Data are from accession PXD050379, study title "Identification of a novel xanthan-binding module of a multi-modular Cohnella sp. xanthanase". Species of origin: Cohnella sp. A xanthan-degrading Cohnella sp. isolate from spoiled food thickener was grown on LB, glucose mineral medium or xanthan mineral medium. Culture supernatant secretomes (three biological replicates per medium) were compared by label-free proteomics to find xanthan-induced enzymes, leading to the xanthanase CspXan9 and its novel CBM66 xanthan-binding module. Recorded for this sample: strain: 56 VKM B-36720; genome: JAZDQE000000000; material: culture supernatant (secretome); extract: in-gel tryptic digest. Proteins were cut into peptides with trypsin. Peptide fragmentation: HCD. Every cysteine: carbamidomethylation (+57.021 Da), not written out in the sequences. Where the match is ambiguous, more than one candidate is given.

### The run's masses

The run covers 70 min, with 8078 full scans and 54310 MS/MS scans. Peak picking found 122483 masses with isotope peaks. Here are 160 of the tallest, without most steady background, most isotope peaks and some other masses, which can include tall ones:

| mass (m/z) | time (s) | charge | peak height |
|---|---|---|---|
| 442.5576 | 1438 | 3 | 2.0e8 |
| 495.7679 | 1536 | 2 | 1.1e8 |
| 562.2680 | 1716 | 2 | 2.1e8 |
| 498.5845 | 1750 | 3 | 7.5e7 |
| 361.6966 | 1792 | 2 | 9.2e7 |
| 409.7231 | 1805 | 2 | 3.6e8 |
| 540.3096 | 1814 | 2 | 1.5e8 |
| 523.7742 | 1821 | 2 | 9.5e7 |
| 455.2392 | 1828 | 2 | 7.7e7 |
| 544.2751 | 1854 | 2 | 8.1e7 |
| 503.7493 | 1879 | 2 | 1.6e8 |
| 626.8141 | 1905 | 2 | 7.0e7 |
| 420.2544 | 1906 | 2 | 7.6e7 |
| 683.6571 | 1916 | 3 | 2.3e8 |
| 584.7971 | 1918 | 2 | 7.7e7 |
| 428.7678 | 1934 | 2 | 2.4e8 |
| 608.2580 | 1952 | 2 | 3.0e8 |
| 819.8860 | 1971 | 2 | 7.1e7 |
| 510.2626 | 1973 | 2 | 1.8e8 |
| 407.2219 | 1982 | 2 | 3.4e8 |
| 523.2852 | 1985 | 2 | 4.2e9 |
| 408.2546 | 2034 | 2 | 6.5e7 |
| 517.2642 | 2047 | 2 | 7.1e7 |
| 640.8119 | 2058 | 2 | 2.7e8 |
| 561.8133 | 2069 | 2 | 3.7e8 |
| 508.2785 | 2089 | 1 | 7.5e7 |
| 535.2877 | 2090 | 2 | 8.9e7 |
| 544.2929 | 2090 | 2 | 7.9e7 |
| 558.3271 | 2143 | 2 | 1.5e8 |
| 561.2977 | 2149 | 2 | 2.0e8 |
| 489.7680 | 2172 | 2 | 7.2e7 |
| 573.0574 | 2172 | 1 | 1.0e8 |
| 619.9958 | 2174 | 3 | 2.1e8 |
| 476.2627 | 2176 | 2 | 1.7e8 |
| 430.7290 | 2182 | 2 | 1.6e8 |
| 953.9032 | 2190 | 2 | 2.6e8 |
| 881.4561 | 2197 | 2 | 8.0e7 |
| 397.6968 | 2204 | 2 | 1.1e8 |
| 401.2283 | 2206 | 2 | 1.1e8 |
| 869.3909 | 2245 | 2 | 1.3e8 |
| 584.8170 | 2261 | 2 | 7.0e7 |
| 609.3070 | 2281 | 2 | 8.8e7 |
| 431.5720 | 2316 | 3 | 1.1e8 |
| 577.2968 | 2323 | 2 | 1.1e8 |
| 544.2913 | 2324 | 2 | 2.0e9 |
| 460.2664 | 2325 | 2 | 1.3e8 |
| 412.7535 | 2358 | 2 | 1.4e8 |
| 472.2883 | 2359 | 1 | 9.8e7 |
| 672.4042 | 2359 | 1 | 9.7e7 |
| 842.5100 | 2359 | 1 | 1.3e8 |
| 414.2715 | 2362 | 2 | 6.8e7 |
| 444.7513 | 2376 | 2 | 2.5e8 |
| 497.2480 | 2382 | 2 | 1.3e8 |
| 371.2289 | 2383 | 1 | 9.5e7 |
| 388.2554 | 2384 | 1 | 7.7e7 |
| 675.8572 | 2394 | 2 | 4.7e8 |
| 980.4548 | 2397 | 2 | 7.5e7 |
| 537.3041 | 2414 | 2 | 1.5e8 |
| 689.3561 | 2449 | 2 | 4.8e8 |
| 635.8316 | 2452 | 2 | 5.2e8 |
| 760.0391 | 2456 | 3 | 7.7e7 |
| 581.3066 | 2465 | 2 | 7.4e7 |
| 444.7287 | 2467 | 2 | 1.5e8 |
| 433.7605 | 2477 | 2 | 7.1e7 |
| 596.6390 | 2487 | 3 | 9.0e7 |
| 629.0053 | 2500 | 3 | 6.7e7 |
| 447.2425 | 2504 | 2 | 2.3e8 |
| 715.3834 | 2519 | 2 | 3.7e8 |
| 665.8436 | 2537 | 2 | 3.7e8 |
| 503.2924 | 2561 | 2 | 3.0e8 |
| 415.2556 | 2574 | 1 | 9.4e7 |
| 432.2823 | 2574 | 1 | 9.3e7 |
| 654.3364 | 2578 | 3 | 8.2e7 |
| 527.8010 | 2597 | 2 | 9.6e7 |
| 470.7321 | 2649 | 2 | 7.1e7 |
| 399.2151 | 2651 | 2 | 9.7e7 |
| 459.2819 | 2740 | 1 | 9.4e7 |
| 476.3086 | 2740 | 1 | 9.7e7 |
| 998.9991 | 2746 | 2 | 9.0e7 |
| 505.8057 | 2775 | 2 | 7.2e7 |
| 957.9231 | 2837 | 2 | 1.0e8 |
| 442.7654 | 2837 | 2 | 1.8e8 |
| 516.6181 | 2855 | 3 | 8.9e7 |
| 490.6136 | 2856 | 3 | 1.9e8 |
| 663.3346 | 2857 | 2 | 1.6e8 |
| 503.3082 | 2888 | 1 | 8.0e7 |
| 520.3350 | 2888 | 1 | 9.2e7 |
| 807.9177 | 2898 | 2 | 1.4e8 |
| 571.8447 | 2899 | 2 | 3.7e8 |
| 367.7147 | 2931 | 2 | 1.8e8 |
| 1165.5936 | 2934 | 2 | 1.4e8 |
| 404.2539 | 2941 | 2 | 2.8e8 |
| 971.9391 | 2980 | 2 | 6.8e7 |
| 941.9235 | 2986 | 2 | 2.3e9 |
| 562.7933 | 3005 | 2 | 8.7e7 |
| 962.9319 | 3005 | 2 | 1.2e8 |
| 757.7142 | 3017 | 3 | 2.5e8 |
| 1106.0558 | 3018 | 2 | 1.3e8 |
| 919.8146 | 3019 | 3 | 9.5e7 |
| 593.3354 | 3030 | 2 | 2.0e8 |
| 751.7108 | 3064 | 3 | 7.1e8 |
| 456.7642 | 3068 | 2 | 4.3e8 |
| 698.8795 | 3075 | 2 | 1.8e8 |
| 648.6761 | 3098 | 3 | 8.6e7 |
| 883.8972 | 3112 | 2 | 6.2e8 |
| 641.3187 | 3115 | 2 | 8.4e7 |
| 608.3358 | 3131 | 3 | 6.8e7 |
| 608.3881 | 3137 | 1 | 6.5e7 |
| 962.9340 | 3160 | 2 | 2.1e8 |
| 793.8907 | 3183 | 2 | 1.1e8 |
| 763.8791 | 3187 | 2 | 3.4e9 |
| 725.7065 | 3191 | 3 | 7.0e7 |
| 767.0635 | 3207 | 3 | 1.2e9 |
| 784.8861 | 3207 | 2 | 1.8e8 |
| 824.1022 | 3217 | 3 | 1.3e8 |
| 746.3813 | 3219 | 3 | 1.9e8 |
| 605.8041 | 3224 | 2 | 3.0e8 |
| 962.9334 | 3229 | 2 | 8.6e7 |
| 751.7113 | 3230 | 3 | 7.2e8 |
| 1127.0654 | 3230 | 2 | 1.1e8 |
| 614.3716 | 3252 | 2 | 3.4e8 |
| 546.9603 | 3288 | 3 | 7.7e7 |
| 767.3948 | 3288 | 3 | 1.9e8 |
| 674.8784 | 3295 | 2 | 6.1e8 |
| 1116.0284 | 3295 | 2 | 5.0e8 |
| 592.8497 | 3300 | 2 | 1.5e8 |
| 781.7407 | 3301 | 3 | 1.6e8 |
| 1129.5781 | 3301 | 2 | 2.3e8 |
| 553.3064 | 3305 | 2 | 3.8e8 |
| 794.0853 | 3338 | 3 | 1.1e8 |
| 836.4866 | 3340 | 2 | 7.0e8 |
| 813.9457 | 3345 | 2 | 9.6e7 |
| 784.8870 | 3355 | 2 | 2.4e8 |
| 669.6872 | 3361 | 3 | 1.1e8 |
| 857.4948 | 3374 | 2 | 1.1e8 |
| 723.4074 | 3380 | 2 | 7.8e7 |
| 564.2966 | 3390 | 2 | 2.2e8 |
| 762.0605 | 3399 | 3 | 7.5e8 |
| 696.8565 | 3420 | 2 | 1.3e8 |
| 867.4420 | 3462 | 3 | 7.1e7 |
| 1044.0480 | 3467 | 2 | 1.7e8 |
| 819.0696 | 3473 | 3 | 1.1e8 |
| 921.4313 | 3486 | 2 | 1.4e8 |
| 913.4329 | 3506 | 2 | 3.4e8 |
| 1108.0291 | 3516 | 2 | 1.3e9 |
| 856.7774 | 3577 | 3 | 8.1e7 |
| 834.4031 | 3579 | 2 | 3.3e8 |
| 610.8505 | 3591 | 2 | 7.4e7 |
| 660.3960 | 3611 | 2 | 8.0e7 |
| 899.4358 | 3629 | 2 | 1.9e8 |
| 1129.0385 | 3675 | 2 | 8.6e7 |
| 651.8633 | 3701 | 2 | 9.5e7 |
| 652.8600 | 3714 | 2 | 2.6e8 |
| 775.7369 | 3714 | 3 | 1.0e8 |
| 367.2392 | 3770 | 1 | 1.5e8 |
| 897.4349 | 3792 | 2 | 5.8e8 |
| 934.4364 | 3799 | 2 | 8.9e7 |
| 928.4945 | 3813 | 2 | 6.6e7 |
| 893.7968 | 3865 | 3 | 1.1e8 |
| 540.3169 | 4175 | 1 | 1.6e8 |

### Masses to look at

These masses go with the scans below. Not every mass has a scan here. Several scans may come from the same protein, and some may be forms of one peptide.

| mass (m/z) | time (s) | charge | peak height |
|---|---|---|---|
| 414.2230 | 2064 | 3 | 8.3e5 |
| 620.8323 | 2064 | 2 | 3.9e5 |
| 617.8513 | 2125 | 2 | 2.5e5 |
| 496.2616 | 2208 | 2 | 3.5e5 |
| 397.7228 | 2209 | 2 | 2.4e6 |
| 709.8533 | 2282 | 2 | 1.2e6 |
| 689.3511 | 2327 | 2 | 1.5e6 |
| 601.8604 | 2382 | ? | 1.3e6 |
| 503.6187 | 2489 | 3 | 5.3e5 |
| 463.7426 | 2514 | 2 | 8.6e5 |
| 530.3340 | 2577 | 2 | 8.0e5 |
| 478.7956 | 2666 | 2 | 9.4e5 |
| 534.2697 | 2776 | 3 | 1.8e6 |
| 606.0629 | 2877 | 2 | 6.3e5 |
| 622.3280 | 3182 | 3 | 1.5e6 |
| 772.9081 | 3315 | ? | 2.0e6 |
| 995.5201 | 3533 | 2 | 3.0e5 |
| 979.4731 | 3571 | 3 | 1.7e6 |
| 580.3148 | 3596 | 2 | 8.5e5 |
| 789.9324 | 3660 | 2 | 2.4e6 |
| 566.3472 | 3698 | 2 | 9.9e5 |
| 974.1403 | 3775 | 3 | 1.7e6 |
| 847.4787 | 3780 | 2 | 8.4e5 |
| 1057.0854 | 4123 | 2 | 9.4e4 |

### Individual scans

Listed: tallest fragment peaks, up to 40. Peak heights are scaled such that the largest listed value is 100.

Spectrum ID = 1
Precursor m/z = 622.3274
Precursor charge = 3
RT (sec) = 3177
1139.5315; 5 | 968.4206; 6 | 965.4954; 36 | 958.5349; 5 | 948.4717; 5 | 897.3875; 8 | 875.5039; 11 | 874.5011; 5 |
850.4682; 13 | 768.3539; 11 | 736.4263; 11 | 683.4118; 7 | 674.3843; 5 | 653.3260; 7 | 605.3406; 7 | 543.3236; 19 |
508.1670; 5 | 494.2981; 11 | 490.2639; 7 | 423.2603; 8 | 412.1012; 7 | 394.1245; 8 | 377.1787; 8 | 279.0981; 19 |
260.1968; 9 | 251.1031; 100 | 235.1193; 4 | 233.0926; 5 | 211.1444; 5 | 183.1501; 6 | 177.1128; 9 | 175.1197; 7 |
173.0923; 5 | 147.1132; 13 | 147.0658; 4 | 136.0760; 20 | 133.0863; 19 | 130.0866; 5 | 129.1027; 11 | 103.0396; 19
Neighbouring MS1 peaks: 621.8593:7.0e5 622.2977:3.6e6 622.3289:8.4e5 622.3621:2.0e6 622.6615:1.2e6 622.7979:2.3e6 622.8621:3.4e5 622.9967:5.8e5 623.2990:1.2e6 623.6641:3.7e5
Fragment annotation: no assignments
Putative IDs: none found

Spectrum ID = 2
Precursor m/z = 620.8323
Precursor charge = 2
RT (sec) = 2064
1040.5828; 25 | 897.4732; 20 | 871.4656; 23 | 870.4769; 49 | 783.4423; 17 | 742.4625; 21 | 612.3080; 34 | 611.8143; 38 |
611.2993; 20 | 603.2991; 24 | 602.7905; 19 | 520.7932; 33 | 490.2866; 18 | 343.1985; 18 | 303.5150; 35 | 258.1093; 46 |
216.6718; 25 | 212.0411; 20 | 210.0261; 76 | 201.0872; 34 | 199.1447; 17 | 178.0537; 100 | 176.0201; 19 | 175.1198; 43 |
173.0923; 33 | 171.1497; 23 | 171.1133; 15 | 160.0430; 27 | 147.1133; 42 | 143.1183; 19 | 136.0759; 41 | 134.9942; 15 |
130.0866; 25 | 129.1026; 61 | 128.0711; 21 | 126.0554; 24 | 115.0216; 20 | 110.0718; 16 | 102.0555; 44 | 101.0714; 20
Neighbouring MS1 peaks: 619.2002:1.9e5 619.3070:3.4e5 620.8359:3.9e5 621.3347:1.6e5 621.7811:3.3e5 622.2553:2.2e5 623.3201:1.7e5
Fragment annotation: 102.0555 (imm. E); 110.0718 (imm. H); 129.1026 (y1-H2O); 130.0866 (y1-NH3); 147.1133 (y1); 173.0923 (a2); 201.0872 (b2); 258.1093 (b3); 490.2866 (y4); 520.7932 (y10++); 611.8143 (precursor-H2O++); 612.3080 (precursor-NH3++); 783.4423 (y7); 870.4769 (y8); 1040.5828 (y10)
Putative IDs: {"AEGISGHVTLEK": "very strong"}

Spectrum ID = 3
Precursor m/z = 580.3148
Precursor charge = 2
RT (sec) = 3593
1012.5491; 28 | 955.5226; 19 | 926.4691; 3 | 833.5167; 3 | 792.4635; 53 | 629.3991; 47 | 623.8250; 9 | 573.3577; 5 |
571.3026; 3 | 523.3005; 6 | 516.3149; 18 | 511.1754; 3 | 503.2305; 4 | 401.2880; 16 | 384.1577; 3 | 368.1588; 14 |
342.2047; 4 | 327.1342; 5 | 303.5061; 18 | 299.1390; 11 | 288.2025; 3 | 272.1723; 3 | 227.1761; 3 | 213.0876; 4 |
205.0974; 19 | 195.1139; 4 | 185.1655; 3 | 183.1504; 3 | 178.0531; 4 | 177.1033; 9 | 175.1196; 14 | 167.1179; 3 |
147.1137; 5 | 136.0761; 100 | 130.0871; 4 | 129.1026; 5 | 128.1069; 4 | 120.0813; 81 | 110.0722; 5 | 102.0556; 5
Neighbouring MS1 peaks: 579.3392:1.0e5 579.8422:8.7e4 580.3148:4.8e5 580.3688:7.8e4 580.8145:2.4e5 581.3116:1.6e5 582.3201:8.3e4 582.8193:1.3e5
Fragment annotation: 120.0813 (imm. F); 136.0761 (imm. Y); 175.1196 (y1); 177.1033 (a2); 205.0974 (b2); 227.1761 (internal LL); 288.2025 (y2); 299.1390 (internal YY-CO); 327.1342 (internal YY); 342.2047 (internal LDL); 368.1588 (b3); 384.1577 (internal GYY); 401.2880 (y3); 516.3149 (y4); 571.3026 (precursor-H2O++); 629.3991 (y5); 792.4635 (y6); 955.5226 (y7); 1012.5491 (y8)
Putative IDs: {"FGYYLDLLR": "very strong"}

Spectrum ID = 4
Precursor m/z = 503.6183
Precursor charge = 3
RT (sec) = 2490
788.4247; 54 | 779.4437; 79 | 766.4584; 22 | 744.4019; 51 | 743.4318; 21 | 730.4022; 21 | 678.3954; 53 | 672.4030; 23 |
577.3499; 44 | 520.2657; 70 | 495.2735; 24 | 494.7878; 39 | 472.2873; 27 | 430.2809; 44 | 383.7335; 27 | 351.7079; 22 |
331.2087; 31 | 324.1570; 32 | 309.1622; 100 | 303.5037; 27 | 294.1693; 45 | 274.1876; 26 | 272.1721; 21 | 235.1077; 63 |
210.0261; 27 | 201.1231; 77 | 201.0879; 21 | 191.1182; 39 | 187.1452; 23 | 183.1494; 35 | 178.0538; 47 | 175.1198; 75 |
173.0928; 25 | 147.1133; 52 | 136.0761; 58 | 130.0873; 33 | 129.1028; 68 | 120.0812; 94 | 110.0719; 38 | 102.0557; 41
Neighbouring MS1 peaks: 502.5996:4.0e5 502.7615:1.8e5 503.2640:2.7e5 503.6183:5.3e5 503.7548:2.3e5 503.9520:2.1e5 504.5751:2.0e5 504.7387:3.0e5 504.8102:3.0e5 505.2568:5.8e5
Fragment annotation: no assignments
Putative IDs: unidentified

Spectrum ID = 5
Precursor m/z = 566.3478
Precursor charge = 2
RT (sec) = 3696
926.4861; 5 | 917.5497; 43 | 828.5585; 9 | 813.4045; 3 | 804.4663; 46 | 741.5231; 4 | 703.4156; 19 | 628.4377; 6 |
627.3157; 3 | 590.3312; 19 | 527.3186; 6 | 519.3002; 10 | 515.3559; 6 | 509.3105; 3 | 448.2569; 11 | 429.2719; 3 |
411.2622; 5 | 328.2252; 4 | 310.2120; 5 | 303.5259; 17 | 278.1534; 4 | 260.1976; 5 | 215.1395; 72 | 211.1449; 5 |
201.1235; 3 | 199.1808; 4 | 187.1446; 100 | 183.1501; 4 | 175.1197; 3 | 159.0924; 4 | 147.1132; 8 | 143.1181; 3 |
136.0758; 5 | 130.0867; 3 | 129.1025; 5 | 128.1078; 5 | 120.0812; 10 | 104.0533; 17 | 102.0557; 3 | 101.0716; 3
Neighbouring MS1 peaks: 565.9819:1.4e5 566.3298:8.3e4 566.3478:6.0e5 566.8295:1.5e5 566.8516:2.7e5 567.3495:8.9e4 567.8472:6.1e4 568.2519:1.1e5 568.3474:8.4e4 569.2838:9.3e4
Fragment annotation: 104.0533 (imm. M); 129.1025 (y1-H2O); 130.0867 (y1-NH3); 147.1132 (y1); 187.1446 (a2); 215.1395 (b2); 278.1534 (y2); 310.2120 (b3-H2O); 328.2252 (b3); 411.2622 (b4-H2O); 429.2719 (b4); 448.2569 (y4); 519.3002 (y5); 590.3312 (y6); 703.4156 (y7); 804.4663 (y8); 917.5497 (y9)
Putative IDs: {"TLITLAAGLMK": "very strong"}

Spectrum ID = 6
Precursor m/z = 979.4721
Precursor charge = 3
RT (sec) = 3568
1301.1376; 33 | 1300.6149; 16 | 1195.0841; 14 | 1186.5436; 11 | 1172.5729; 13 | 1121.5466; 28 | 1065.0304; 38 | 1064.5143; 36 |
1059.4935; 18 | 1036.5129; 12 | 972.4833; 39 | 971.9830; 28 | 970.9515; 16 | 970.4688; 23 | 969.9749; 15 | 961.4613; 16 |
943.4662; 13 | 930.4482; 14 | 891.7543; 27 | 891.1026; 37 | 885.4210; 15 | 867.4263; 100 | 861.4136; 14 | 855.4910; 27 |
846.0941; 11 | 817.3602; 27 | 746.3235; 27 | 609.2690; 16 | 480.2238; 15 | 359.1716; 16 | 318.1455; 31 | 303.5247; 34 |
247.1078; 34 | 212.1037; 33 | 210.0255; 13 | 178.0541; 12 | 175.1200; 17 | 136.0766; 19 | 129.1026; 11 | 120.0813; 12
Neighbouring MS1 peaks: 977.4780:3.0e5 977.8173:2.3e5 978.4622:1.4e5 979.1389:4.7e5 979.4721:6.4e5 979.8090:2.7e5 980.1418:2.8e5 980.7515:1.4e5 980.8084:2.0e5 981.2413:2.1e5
Fragment annotation: 120.0813 (imm. F); 136.0766 (imm. Y); 175.1200 (y1); 212.1037 (y3++); 247.1078 (b2-H2O); 318.1455 (b3-H2O); 359.1716 (internal PNF); 480.2238 (y4); 609.2690 (y5); 746.3235 (y6); 817.3602 (y7); 891.1026 (y25+++); 930.4482 (y8); 943.4662 (y17++); 971.9830 (y18++); 972.4833 (y18++ isotope); 1059.4935 (y9); 1064.5143 (y20++); 1121.5466 (y21++); 1172.5729 (y10); 1186.5436 (y22-NH3++); 1195.0841 (y22++); 1300.6149 (y24++)
Putative IDs: {"YTAPNFNGQGSEAAIELLELAHEGM[Oxidation]TR picked at isotope +1": "strong"}

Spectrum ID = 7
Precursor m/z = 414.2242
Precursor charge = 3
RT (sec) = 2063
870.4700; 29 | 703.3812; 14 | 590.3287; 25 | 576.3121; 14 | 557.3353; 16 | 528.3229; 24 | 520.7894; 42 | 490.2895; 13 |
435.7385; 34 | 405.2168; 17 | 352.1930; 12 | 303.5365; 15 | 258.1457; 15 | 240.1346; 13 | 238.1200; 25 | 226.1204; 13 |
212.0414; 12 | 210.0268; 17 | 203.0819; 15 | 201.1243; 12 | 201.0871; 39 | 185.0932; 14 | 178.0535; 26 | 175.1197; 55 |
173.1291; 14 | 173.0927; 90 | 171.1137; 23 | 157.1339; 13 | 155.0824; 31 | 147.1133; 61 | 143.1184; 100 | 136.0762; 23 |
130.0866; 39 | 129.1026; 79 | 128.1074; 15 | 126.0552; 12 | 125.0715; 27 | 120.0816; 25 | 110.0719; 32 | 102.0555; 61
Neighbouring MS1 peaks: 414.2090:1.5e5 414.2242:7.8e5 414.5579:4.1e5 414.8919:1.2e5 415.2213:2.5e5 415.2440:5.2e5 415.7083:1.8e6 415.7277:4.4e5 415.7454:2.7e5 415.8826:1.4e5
Same neutral mass as scan 2, in a different charge state and at about the same time. The peaks in common include that scan's b2, y1, y4, y8 and y10++.
Fragment annotation: 102.0555 (imm. E); 110.0719 (imm. H); 129.1026 (y1-H2O); 130.0866 (y1-NH3); 147.1133 (y1); 173.0927 (a2); 201.0871 (b2); 258.1457 (y2-H2O); 435.7385 (y8++); 490.2895 (y4); 520.7894 (y10++); 576.3121 (y11-H2O++); 870.4700 (y8)
Putative IDs: {"AEGISGHVTLEK": "strong"}

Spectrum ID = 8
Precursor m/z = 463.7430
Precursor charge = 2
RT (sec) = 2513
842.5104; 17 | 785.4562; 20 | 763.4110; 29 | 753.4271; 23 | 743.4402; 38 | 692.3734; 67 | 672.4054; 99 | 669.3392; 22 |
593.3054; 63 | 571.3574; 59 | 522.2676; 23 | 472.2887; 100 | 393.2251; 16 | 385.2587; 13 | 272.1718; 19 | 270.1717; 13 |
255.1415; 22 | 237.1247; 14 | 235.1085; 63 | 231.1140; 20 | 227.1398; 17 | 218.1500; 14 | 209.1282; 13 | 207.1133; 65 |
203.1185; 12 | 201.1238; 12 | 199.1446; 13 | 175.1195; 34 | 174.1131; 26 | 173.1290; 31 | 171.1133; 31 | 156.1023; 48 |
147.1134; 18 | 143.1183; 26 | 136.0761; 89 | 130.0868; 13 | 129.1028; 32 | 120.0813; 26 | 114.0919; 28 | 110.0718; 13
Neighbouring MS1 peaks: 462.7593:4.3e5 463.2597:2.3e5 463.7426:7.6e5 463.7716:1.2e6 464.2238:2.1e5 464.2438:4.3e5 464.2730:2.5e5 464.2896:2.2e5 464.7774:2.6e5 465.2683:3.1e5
Fragment annotation: 120.0813 (imm. F); 136.0761 (imm. Y); 175.1195 (y1); 207.1133 (a2); 235.1085 (b2); 393.2251 (y3); 522.2676 (y4); 593.3054 (y5); 692.3734 (y6); 763.4110 (y7)
Putative IDs: {"YAVAEAFR": "very strong"}

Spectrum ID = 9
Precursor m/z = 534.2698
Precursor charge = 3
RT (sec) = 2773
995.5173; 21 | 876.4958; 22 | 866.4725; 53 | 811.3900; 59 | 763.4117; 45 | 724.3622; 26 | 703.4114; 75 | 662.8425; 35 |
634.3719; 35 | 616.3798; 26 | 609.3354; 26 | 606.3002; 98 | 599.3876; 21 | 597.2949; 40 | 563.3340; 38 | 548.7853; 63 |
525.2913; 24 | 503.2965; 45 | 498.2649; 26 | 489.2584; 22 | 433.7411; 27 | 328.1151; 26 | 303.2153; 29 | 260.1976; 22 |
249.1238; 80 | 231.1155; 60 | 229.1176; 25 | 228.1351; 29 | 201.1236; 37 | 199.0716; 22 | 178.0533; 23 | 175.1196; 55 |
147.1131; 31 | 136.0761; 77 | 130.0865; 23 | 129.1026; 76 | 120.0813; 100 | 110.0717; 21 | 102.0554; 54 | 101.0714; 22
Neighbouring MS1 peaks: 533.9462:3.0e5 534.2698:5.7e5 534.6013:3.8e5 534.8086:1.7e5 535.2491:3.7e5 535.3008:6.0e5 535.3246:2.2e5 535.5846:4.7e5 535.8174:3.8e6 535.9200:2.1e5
Fragment annotation: 102.0554 (a1); 120.0813 (imm. F); 136.0761 (imm. Y); 175.1196 (y1); 201.1236 (internal SL); 229.1176 (internal LD); 249.1238 (a2); 303.2153 (y2); 433.7411 (y7++); 489.2584 (y8-H2O++); 498.2649 (y8++); 503.2965 (y4); 548.7853 (y9++); 597.2949 (y10-H2O++); 606.3002 (y10++); 616.3798 (y5); 662.8425 (y11++); 703.4114 (y6); 866.4725 (y7); 995.5173 (y8)
Putative IDs: {"EFLDTEYSLAEKR": "very strong"}
Likely co-fragmented peptide: INEYGFIEAPYRK, 3+, precursor 533.95. Ions: 147.1131 (y1); 228.1351 (b2); 563.3340 (y4); 634.3719 (y5); 763.4117 (y6); 876.4958 (y7)

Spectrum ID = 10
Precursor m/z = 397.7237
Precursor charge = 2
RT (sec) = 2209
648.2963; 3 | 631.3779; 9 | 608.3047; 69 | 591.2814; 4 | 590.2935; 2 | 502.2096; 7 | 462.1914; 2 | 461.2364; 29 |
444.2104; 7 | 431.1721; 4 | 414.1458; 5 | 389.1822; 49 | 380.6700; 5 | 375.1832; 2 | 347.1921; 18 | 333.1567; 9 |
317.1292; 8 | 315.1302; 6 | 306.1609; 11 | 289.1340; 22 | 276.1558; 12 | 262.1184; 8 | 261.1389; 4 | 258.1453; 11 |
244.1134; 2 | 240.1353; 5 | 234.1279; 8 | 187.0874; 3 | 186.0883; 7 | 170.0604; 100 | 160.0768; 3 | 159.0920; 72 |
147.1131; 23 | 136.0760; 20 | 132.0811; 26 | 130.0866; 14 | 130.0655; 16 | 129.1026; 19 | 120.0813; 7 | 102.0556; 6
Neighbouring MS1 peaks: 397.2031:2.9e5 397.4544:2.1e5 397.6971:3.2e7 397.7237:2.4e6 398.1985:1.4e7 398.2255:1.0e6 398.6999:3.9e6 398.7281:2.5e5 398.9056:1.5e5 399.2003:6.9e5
Fragment annotation: 129.1026 (y1-H2O); 130.0866 (y1-NH3); 136.0760 (imm. Y); 147.1131 (y1); 317.1292 (b3-H2O); 631.3779 (y6)
Putative IDs: {"YGNISLK": "weak", "YGADLKK": "very weak", "TFAKAEK": "very weak"}
Another sequence also explains some of the peaks.

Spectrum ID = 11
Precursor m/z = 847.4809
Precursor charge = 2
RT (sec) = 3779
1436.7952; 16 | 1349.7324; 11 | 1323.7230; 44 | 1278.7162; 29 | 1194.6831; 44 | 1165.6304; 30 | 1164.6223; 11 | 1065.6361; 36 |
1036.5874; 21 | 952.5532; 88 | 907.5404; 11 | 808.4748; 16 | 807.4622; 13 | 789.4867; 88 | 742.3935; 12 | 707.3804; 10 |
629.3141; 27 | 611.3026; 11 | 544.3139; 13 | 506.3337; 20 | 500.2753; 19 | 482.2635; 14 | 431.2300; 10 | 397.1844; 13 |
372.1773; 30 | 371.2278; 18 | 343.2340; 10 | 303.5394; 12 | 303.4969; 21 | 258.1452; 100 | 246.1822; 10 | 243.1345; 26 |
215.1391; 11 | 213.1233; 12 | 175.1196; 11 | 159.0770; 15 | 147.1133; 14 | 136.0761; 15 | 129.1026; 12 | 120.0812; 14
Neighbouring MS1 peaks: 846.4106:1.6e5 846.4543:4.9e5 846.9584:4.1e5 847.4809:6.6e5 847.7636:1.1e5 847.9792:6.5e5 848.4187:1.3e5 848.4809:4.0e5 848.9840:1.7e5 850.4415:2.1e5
Fragment annotation: 120.0812 (imm. F); 129.1026 (y1-H2O); 136.0761 (imm. Y); 147.1133 (y1); 159.0770 (b2); 215.1391 (internal LE-CO); 243.1345 (internal LE); 246.1822 (y2); 258.1452 (b3); 343.2340 (a4); 371.2278 (b4); 372.1773 (internal LEE); 431.2300 (internal PSVF); 482.2635 (b5-H2O); 500.2753 (b5); 506.3337 (y4); 544.3139 (internal PSVFI); 611.3026 (b6-H2O); 629.3141 (b6); 742.3935 (b7); 789.4867 (y7); 952.5532 (y8); 1065.6361 (y9); 1194.6831 (y10); 1323.7230 (y11); 1436.7952 (y12)
Putative IDs: {"TGVLEEIYPSVFIVK": "very strong"}

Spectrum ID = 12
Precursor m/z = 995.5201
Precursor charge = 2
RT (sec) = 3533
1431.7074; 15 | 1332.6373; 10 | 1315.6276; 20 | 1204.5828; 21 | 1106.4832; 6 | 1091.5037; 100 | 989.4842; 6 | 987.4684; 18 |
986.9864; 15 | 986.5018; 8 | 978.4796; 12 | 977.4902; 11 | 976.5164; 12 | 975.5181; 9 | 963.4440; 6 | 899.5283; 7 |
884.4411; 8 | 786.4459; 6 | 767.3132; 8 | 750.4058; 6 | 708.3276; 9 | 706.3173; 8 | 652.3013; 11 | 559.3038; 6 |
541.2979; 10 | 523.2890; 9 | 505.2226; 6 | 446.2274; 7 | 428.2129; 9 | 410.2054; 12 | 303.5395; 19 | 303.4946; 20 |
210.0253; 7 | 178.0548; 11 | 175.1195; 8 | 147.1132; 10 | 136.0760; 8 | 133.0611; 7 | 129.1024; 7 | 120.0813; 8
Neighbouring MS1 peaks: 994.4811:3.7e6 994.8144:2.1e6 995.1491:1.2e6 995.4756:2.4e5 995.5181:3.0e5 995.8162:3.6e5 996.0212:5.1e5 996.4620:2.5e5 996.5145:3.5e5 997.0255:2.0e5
Fragment annotation: 120.0813 (imm. F); 129.1024 (y1-H2O); 147.1132 (y1); 428.2129 (b5-H2O); 446.2274 (b5); 505.2226 (y5); 541.2979 (b6-H2O); 559.3038 (b6); 652.3013 (y6); 767.3132 (y7); 786.4459 (b8); 899.5283 (b9); 986.5018 (precursor-H2O++); 986.9864 (precursor-NH3++); 1091.5037 (y11); 1204.5828 (y12); 1315.6276 (y13-NH3); 1332.6373 (y13); 1431.7074 (y14)
Putative IDs: {"STGLSIVQLPAGVDFGDGEK": "strong"}

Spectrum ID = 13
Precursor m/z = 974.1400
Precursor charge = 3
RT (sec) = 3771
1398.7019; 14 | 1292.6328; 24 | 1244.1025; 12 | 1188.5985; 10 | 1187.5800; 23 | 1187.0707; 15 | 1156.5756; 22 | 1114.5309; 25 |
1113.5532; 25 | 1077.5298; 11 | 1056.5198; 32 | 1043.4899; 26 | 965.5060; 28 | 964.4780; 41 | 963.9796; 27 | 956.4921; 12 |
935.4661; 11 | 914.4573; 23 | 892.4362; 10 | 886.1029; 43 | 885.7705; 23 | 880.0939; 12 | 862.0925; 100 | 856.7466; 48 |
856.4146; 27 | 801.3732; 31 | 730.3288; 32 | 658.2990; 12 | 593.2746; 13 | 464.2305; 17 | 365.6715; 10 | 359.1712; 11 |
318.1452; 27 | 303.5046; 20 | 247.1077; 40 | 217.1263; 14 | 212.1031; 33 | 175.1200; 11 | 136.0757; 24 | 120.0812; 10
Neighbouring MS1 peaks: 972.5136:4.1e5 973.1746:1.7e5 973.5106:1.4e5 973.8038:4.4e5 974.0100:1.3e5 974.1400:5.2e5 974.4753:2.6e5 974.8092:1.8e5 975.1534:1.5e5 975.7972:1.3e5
Fragment annotation: 120.0812 (imm. F); 136.0757 (imm. Y); 175.1200 (y1); 212.1031 (internal PN); 247.1077 (b2-H2O); 318.1452 (b3-H2O); 359.1712 (internal PNF); 365.6715 (y6++); 464.2305 (y4); 593.2746 (y5); 658.2990 (internal PNFNGQ); 730.3288 (y6); 801.3732 (y7); 862.0925 (y24+++); 885.7705 (y25+++); 886.1029 (y25+++ isotope); 914.4573 (y8); 935.4661 (y17++); 963.9796 (y18++); 964.4780 (y18++ isotope); 1043.4899 (y9); 1056.5198 (y20++); 1113.5532 (y21++); 1156.5756 (y10); 1187.0707 (y22++); 1187.5800 (y22++ isotope); 1244.1025 (y23++); 1292.6328 (y24++); 1398.7019 (y12)
Putative IDs: {"YTAPNFNGQGSEAAIELLELAHEGMTR picked at isotope +1": "very strong"}

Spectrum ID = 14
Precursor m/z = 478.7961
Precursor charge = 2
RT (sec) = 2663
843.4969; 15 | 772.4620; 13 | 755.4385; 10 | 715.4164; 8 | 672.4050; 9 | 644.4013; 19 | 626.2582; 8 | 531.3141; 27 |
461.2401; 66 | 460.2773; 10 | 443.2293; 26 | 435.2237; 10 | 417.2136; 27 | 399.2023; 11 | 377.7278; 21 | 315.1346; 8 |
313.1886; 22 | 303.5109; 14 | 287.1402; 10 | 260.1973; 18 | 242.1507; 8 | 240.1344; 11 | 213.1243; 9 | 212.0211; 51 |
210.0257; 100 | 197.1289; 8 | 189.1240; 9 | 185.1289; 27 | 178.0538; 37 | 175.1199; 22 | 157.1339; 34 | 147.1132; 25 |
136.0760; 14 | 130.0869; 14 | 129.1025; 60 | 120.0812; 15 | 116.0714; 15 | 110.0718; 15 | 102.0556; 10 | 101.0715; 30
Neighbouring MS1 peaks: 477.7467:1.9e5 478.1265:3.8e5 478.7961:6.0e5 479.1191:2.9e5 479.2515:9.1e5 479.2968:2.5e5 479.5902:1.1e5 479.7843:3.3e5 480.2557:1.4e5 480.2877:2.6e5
Fragment annotation: 101.0715 (imm. Q); 102.0556 (imm. E); 157.1339 (a2); 185.1289 (b2); 260.1973 (y2); 313.1886 (b3); 377.7278 (y7-H2O++); 460.2773 (y4); 531.3141 (y5); 644.4013 (y6); 755.4385 (y7-NH3); 772.4620 (y7); 843.4969 (y8)
Putative IDs: {"LAQLAAEKL": "very strong"}

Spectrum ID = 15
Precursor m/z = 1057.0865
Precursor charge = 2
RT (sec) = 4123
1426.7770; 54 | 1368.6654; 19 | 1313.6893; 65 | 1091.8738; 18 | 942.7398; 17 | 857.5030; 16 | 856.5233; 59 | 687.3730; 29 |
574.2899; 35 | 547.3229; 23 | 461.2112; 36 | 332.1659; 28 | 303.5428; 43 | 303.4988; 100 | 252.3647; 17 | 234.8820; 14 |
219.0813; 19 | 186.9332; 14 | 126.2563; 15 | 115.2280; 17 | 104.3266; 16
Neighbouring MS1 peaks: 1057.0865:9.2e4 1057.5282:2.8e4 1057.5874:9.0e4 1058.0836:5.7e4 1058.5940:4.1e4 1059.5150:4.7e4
Fragment annotation: 219.0813 (b2); 332.1659 (b3); 461.2112 (b4); 547.3229 (y5); 574.2899 (b5); 687.3730 (b6); 856.5233 (y8); 1313.6893 (y12); 1426.7770 (y13)
Putative IDs: {"M[Oxidation]ALELLLNDDIPLVTLTGR": "strong"}

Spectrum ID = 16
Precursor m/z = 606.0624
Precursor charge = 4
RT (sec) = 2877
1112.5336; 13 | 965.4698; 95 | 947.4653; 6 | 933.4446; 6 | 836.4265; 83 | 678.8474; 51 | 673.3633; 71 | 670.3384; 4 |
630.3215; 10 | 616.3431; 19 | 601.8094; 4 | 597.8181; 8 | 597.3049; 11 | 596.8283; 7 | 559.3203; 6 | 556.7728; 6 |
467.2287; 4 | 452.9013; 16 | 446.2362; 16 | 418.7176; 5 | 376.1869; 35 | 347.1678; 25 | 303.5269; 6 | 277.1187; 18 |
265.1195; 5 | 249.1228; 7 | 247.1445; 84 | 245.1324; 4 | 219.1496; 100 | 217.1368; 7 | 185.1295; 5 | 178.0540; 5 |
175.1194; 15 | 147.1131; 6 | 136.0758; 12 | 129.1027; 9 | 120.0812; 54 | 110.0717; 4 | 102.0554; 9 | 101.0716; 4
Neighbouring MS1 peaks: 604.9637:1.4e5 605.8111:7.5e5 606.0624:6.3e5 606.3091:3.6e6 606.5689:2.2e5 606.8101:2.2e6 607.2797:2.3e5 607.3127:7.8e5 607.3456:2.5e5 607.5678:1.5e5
Fragment annotation: 101.0716 (a1); 102.0554 (imm. E); 110.0717 (imm. H); 175.1194 (y1); 452.9013 (y13+++); 467.2287 (b9-H2O++); 601.8094 (y11++); 630.3215 (y12++); 670.3384 (y13-NH3++); 678.8474 (y13++); 836.4265 (y16++); 933.4446 (b9-H2O)
Putative IDs: {"QIHEAGLDSLPGGGAEILDDRTR picked at isotope +1": "weak"}

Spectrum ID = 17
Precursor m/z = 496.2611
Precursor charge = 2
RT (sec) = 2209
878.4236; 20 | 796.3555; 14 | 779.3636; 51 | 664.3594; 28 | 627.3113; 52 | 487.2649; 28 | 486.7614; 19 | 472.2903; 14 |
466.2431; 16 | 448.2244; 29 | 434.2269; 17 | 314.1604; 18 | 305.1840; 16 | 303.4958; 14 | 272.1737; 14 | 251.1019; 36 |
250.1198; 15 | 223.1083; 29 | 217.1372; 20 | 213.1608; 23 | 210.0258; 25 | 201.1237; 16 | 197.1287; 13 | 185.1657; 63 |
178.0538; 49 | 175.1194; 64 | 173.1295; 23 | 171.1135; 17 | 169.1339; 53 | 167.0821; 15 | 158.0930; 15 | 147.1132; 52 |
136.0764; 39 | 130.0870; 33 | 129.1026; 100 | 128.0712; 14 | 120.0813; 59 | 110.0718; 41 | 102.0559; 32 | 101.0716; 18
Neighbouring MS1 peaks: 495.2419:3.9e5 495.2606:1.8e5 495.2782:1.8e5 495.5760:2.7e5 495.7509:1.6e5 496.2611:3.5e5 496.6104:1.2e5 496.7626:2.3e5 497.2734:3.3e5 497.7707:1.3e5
Fragment annotation: 102.0559 (imm. E); 129.1026 (y1-H2O); 130.0870 (y1-NH3); 147.1132 (y1); 185.1657 (a2); 213.1608 (b2); 305.1840 (y3); 434.2269 (y4); 779.3636 (y7); 878.4236 (y8)
Putative IDs: {"IVDMVETGK": "strong"}

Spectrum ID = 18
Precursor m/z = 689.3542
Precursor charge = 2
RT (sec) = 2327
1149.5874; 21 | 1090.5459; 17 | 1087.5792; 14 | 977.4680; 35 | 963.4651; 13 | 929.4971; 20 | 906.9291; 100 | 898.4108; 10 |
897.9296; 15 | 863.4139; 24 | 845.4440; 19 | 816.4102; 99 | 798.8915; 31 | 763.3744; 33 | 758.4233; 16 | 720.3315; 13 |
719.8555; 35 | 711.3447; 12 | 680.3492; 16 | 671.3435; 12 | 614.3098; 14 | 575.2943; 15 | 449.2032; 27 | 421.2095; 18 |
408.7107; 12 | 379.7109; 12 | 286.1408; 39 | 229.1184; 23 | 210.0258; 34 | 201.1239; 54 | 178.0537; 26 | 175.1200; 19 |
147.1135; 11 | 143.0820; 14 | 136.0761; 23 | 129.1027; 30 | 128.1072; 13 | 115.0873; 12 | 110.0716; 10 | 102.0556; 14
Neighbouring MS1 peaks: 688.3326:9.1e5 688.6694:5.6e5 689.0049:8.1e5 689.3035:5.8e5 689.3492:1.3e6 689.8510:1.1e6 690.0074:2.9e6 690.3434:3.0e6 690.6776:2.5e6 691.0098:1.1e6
Fragment annotation: 102.0556 (imm. E); 129.1027 (y1-H2O); 136.0761 (imm. Y); 147.1135 (y1); 201.1239 (a2); 229.1184 (b2); 286.1408 (b3); 408.7107 (y7++); 421.2095 (a4); 449.2032 (b4); 575.2943 (y10++); 680.3492 (precursor-H2O++); 816.4102 (y7); 929.4971 (y8); 1149.5874 (y10)
Putative IDs: {"DIGYLPGEKEEK": "strong"}

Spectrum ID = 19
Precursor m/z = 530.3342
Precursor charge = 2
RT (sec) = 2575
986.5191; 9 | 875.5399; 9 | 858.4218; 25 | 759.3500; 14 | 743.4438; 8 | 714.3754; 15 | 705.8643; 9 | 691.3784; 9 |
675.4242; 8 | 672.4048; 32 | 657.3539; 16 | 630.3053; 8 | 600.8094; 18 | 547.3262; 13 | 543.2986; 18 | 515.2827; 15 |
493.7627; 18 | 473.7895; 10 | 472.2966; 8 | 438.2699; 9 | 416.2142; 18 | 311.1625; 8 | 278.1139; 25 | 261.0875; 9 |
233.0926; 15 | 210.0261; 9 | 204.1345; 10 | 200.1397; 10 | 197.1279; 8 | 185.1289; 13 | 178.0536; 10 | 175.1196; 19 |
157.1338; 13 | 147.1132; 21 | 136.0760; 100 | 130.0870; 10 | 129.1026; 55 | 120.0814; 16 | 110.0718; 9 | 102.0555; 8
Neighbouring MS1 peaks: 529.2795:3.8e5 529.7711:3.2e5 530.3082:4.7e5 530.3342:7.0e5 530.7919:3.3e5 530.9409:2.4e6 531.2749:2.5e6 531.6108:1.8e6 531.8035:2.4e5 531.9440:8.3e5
Fragment annotation: no assignments
Putative IDs: not identified

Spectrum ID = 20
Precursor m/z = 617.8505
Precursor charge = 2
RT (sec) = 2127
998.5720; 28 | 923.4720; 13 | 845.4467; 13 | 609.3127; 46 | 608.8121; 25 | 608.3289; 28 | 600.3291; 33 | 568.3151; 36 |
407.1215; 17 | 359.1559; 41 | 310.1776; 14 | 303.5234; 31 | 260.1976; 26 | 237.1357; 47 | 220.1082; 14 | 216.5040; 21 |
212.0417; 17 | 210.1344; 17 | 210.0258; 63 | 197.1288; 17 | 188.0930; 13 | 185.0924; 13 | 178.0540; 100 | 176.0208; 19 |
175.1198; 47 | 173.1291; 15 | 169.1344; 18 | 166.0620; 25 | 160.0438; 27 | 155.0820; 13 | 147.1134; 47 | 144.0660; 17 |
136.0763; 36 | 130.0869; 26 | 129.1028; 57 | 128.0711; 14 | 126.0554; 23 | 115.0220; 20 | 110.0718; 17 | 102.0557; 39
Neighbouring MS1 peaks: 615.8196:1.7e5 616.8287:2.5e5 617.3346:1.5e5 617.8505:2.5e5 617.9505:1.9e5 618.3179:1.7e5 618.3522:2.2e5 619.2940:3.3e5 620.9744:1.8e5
Fragment annotation: no assignments
Putative IDs: unidentified

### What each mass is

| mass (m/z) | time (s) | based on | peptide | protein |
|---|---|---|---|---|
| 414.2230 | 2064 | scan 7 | AEGISGHVTLEK | PhoH family protein (A0ABT6TIB2) |
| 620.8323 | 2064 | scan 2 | AEGISGHVTLEK | PhoH family protein (A0ABT6TIB2) |
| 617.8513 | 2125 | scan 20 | no label | - |
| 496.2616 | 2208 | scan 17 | IVDMVETGK | hisG |
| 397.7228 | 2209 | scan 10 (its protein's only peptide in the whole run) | YGNISLK (only a guess) | Phage tail protein (A0ABT6TFP2), if the peptide is right (rests on one peptide) |
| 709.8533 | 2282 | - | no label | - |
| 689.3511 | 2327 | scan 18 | DIGYLPGEKEEK | PhoH family protein (A0ABT6TIB2) |
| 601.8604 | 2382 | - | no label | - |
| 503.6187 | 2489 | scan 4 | no label | - |
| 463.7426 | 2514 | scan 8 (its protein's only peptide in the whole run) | YAVAEAFR | YhcN/YlaJ family sporulation lipoprotein (A0ABT6TIB3) (rests on one peptide) |
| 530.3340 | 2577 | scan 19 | no label | - |
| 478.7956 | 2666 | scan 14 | LAQLAAEKL | PhoH family protein (A0ABT6TIB2) |
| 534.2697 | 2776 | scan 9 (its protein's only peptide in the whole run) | EFLDTEYSLAEKR | Sporulation protein Cse60 (A0ABT6TGN0) (rests on one peptide) |
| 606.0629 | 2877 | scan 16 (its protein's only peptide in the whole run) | QIHEAGLDSLPGGGAEILDDRTR picked at isotope +1 (uncertain) | mqnC, if the peptide is right (rests on one peptide) |
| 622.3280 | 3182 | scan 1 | no label | - |
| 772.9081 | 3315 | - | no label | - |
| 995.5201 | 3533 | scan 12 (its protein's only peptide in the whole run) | STGLSIVQLPAGVDFGDGEK | Mannitol-specific phosphotransferase enzyme IIA component (A0ABT6TPX8) (rests on one peptide) |
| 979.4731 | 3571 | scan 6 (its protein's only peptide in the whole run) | YTAPNFNGQGSEAAIELLELAHEGM[Oxidation]TR picked at isotope +1 | Phage tail protein (A0ABT6TFP2) (rests on one peptide) |
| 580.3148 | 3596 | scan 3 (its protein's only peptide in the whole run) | FGYYLDLLR | mqnC (rests on one peptide) |
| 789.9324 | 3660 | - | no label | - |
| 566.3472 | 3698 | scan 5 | TLITLAAGLMK | PhoH family protein (A0ABT6TIB2) |
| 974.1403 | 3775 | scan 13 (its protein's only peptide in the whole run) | YTAPNFNGQGSEAAIELLELAHEGMTR picked at isotope +1 | Phage tail protein (A0ABT6TFP2) (rests on one peptide) |
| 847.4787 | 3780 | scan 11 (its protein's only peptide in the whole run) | TGVLEEIYPSVFIVK | Veg family protein (A0ABT6TRG7) (rests on one peptide) |
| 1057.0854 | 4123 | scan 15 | M[Oxidation]ALELLLNDDIPLVTLTGR | PhoH family protein (A0ABT6TIB2) |

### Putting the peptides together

- Scans 2, 5, 7, 14, 15 and 18: 5 peptides of PhoH family protein (KB449_16495, A0ABT6TIB2, Cohnella hashimotonis). These scans cover residues 244-262, 268-278, 300-311, 419-430 and 436-444 of its 444 residues.